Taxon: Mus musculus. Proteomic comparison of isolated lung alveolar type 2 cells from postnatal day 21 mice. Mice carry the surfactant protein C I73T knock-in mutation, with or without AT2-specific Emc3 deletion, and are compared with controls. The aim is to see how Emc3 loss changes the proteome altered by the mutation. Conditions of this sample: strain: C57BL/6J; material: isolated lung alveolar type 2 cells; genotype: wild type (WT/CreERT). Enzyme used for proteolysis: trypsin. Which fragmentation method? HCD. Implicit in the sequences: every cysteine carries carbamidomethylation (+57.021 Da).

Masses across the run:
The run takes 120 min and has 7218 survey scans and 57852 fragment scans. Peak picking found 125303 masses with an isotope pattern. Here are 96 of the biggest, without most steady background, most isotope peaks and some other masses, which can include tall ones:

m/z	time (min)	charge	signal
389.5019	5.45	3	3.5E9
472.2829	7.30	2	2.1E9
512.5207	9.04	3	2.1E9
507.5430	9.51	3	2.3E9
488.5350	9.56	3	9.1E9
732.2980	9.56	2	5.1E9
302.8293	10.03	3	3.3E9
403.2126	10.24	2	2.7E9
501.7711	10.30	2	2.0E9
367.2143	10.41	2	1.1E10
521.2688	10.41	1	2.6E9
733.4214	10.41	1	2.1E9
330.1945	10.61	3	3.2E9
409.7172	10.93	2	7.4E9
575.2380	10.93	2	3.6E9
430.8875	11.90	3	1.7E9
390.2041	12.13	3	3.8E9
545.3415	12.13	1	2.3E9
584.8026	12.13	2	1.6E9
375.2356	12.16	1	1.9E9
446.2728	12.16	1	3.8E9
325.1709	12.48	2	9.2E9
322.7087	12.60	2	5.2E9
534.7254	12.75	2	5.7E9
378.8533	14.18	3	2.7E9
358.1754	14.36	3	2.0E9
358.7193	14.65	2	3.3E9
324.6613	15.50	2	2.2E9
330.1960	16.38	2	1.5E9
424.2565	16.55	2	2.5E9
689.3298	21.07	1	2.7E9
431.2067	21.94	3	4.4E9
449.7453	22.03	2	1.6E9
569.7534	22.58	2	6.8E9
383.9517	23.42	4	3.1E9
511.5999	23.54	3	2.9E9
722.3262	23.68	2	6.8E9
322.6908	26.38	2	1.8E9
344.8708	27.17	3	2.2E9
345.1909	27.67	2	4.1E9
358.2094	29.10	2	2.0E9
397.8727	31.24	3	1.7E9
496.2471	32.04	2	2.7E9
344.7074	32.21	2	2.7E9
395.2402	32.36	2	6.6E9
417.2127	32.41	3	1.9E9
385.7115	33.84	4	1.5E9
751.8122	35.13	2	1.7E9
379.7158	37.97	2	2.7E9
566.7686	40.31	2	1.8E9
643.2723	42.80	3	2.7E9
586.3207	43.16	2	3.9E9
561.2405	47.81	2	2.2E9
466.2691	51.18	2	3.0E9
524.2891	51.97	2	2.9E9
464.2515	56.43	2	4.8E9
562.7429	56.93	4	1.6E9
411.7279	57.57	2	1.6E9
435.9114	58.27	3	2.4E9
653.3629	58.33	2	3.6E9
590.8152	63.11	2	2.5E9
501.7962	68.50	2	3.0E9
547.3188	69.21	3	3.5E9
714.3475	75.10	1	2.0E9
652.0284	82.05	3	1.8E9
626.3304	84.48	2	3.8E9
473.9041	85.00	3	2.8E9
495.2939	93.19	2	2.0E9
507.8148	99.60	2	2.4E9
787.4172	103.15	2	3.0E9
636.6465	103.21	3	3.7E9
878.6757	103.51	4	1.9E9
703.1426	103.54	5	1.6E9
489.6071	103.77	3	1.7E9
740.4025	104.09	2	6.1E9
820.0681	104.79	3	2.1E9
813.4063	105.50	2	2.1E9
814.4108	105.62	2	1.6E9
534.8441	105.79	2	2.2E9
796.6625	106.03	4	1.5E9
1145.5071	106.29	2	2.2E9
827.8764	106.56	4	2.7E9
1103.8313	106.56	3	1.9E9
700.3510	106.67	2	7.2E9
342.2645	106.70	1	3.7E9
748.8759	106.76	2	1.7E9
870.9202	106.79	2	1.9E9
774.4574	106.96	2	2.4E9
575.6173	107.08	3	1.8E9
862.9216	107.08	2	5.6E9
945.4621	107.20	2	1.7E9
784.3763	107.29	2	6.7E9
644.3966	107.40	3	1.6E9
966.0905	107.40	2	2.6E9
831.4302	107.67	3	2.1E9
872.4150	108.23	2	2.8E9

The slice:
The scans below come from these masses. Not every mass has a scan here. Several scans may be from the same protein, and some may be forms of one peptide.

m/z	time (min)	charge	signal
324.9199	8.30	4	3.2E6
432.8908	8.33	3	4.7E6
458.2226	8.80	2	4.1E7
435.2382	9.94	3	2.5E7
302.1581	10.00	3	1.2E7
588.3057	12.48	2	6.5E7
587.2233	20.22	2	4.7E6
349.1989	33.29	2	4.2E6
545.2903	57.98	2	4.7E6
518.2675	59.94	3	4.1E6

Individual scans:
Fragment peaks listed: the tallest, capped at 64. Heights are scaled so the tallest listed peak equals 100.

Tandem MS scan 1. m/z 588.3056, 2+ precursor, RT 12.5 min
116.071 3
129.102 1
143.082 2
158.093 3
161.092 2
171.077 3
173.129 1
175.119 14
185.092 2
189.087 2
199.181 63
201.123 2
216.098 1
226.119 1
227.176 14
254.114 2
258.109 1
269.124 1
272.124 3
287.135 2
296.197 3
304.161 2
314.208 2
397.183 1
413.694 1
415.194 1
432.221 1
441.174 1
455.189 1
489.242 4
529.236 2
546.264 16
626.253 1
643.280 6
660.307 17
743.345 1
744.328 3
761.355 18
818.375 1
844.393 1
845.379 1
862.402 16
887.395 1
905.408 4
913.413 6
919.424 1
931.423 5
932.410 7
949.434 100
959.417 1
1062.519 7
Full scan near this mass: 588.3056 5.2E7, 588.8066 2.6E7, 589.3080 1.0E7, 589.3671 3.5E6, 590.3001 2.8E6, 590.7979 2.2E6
Top hit: IISTTNGGQER
Conf.: very high, 99%
From: Amine oxidase [flavin-containing] B (Maob, Q8BW75)
Marked peaks: 158.09 y1-NH3+; 161.09 internal-ST-CO; 171.08 internal-ST-H2O; 173.13 internal-IS-CO; 175.12 y1+; 189.09 internal-ST; 199.18 a2+; 201.12 internal-IS; 216.10 internal-TN; 227.18 b2+; 258.11 internal-QE; 287.14 y2-NH3+; 296.20 b3-H2O+; 304.16 y2+; 314.21 b3+; 415.19 y3-NH3+; 432.22 y3+; 489.24 y4+; 529.24 y5-NH3+; 546.26 y5+; 643.28 y6-NH3+; 660.31 y6+; 743.35 y7-H2O+; 744.33 y7-NH3+; 761.36 y7+; 844.39 y8-H2O+; 845.38 y8-NH3+; 862.40 y8+; 931.42 y9-H2O+; 932.41 y9-NH3+; 949.43 y9+; 1062.52 y10+

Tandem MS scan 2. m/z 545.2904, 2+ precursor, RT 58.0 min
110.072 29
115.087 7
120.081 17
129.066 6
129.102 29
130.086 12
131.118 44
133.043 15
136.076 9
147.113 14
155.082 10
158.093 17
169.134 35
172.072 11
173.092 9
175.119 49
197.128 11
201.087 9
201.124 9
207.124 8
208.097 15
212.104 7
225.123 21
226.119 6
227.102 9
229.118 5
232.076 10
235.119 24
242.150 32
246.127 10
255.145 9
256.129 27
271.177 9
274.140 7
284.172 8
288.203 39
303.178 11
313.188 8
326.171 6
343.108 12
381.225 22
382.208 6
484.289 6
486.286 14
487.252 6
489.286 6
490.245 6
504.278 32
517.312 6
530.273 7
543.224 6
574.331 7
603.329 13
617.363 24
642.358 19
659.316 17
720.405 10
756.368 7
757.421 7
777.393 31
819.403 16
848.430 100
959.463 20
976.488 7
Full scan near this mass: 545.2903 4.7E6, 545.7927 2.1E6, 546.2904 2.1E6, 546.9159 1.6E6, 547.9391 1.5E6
Top hit: LQACISELR
Conf.: very high, 99%
From: Meiosis 1 arrest protein (M1ap, Q9Z0E1)
Marked peaks: 133.04 immonium C(cam); 158.09 y1-NH3+; 175.12 y1+; 225.12 b2-NH3+; 242.15 b2+; 271.18 y2-NH3+; 288.20 y2+; 313.19 b3+; 487.25 y4-NH3+; 504.28 y4+; 617.36 y5+; 777.39 y6+; 848.43 y7+; 959.46 y8-NH3+; 976.49 y8+

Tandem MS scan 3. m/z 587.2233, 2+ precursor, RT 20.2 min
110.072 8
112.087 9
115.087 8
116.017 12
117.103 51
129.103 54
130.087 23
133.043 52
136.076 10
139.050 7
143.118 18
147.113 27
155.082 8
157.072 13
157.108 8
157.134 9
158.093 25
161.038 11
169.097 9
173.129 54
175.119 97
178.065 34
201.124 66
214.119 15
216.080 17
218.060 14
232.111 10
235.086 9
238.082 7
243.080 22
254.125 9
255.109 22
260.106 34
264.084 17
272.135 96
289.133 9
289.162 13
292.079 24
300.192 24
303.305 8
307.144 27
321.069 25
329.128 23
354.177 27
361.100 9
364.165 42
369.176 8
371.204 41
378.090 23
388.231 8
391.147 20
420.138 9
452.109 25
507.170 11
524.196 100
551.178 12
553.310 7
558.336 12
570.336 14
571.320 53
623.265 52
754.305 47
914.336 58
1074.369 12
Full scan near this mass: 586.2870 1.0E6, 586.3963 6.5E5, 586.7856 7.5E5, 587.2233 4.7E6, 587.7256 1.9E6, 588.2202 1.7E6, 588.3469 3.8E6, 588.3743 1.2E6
Top hit: VCCMVCGCK
Conf.: very high, 99%
From: Sodium-dependent phosphate transport protein 2B (Slc34a2, Q9DBP0)
Marked peaks: 129.10 y1-H2O+; 130.09 y1-NH3+; 133.04 immonium C(cam); 147.11 y1+; 232.11 a2+; 260.11 b2+; 289.13 y2-H2O+; 307.14 y2+; 364.17 y3+; 378.09 internal-CGC; 391.15 internal-CMV; 420.14 b3+; 452.11 internal-CCM; 507.17 y4-NH3+; 524.20 y4+; 551.18 b4+; 623.27 y5+; 754.31 y6+; 914.34 y7+; 1074.37 y8+

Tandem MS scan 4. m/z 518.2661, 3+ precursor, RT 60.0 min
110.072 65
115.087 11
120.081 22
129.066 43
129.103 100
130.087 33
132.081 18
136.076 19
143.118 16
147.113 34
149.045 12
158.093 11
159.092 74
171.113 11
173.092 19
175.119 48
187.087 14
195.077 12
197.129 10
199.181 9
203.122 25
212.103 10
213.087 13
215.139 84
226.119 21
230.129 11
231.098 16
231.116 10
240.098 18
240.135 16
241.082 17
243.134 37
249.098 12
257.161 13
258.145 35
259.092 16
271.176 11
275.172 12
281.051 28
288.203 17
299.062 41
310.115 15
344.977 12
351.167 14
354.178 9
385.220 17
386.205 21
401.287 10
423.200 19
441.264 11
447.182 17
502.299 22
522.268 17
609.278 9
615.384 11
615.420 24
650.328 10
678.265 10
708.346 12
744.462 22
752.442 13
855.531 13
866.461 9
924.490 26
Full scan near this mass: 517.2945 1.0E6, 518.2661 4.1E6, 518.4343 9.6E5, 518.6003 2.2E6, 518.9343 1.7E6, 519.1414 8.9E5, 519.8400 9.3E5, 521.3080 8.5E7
Top hit: LEEAWGDHLVQQK
Conf.: very high, 99%
From: Intraflagellar transport protein 172 homolog (Ift172, Q6VH22)
Marked peaks: 110.07 immonium H; 129.10 y1-H2O+; 130.09 y1-NH3+; 147.11 y1+; 159.09 immonium W; 215.14 a2+; 243.13 b2+; 257.16 y2-H2O+; 258.15 y2-NH3+; 275.17 y2+; 310.12 internal-GDH; 385.22 y3-H2O+; 386.21 y3-NH3+; 423.20 internal-GDHL; 502.30 y4+; 615.38 y5+; 752.44 y6+; 924.49 y8+

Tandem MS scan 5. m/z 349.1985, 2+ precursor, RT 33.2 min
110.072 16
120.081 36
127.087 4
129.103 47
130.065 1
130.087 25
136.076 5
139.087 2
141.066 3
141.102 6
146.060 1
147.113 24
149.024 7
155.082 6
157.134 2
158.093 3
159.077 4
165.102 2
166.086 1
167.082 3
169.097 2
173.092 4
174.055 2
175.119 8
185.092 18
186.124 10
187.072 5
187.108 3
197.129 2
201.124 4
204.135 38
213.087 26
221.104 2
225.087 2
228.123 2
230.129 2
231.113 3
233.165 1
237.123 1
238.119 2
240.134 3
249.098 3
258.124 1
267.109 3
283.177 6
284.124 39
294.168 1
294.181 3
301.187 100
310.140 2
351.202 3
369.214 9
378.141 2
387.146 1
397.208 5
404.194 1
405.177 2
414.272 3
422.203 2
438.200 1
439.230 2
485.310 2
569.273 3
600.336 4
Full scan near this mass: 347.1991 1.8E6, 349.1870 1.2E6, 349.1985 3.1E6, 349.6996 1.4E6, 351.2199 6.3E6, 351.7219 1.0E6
Top hit: DPAPLGK
Conf.: low, 50%
Close rivals: DPALPGK, very low, 35%; something unlisted, very low, 15%
From: Small integral membrane protein 36 (Smim36, A0A1B0GRQ0), if the peptide is right
Marked peaks (best match): 129.10 y1-H2O+; 130.09 y1-NH3+; 147.11 y1+; 185.09 a2+; 186.12 y2-H2O+; 187.11 y2-NH3+; 204.14 y2+; 213.09 b2+; 284.12 b3+; 414.27 y4+; 485.31 y5+

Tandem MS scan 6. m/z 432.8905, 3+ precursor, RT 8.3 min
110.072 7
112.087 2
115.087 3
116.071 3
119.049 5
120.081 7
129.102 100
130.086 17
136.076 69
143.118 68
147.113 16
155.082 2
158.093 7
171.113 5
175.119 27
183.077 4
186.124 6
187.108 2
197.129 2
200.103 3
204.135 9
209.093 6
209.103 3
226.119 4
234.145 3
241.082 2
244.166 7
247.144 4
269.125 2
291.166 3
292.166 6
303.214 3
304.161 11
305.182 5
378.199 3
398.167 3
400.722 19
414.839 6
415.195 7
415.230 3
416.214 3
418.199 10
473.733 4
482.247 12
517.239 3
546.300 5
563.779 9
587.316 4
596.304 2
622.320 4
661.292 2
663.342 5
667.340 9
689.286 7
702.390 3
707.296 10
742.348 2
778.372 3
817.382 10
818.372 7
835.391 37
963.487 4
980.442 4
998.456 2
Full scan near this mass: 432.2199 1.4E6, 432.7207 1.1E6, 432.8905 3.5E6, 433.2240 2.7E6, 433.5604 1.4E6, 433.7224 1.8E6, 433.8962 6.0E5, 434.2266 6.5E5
Top hit: GIYKGDRESSGK
Conf.: very high, 99%
From: Transmembrane emp24 domain-containing protein 2 (Tmed2, Q9R0Q3)
Marked peaks: 112.09 immonium R-NH3; 129.10 y1-H2O+; 130.09 y1-NH3+; 136.08 immonium Y; 143.12 a2+; 147.11 y1+; 171.11 b2+; 186.12 y2-H2O+; 187.11 y2-NH3+; 204.14 y2+; 291.17 y3+; 292.17 internal-YK; 378.20 y4+; 418.20 y8++; 473.73 y9-NH3++; 482.25 y9++; 563.78 y10++; 663.34 y6+; 778.37 y7+; 817.38 y8-H2O+; 818.37 y8-NH3+; 835.39 y8+; 963.49 y9+

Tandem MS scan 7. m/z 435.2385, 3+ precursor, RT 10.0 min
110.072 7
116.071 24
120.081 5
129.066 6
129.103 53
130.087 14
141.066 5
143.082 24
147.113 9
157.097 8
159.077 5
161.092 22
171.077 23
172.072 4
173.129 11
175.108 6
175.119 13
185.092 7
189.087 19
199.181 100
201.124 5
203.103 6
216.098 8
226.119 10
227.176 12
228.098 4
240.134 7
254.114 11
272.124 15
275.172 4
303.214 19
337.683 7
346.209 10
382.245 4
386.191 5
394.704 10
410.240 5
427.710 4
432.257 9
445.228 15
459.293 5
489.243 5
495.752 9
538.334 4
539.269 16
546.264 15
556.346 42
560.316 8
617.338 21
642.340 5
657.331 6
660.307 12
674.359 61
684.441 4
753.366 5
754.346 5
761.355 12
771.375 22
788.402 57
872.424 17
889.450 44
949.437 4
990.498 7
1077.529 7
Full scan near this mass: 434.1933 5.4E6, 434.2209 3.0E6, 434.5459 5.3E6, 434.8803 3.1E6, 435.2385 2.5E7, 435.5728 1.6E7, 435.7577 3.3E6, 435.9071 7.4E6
Against scan 1, this peptide measures about 128.10 Da heavier. The peaks in common include scan 1's b2+. Shifted by that mass: scan 1's y1+ to 303.21 (y2+ here), y2+ to 432.26 (y3+ here), y3+ to 560.32 (y4+ here), y4+ to 617.34 (y5+ here), y5+ to 674.36 (y6+ here).
Top hit: IISTTNGGQERK
Conf.: very high, 99%
From: Amine oxidase [flavin-containing] B (Maob, Q8BW75)
Marked peaks: 129.10 y1-H2O+; 130.09 y1-NH3+; 147.11 y1+; 161.09 internal-ST-CO; 171.08 internal-ST-H2O; 172.07 internal-NG; 173.13 internal-IS-CO; 175.11 internal-TT-CO; 185.09 internal-TT-H2O; 189.09 internal-ST; 199.18 a2+; 201.12 internal-IS; 203.10 internal-TT; 216.10 internal-TN; 227.18 b2+; 303.21 y2+; 337.68 y6++; 386.19 y7-NH3++; 394.70 y7++; 432.26 y3+; 445.23 y8++; 495.75 y9++; 539.27 y10++; 560.32 y4+; 617.34 y5+; 657.33 y6-NH3+; 674.36 y6+; 771.38 y7-NH3+; 788.40 y7+; 872.42 y8-NH3+; 889.45 y8+; 990.50 y9+; 1077.53 y10+

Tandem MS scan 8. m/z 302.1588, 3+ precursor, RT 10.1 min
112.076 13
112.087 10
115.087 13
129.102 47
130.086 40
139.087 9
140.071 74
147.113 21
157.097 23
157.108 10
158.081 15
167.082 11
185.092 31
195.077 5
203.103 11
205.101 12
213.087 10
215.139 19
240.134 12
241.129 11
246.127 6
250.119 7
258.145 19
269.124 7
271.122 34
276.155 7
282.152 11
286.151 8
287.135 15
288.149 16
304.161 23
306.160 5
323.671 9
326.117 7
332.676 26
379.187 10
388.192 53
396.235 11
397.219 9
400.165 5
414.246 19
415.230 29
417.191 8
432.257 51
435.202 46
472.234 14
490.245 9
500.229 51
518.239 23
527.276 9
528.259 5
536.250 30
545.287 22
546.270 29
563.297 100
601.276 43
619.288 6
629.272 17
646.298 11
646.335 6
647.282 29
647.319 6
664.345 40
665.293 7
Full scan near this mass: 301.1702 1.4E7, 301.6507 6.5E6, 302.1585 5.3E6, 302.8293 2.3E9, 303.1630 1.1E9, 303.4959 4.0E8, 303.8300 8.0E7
Top hit: KELEEEK
Conf.: moderate, 65%
Close rivals: something unlisted, very low, 35%
From: CD2-associated protein (Cd2ap, Q9JLQ0) (or a close relative), if the peptide is right
Marked peaks: 129.10 y1-H2O+; 130.09 y1-NH3+; 147.11 y1+; 203.10 y3++; 240.13 b2-H2O+; 258.15 b2+; 276.16 y2+; 647.32 y5+

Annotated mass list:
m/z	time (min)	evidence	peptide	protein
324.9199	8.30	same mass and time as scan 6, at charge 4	GIYKGDRESSGK	Tmed2
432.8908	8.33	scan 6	GIYKGDRESSGK	Tmed2
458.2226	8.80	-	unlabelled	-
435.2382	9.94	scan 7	IISTTNGGQERK	Maob
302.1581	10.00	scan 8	KELEEEK (uncertain)	Cd2ap (or a close relative), if the peptide is right
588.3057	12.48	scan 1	IISTTNGGQER	Maob
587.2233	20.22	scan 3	VCCMVCGCK	Slc34a2
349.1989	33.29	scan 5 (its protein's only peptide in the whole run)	DPAPLGK (only a guess)	Smim36, if the peptide is right (rests on one peptide)
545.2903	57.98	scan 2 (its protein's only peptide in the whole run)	LQACISELR	M1ap (rests on one peptide)
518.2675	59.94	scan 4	LEEAWGDHLVQQK	Ift172

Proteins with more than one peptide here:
- Scans 1 and 7: 2 peptides of Amine oxidase [flavin-containing] B (Maob, Q8BW75). These scans cover residues 198-209 of its 520 residues.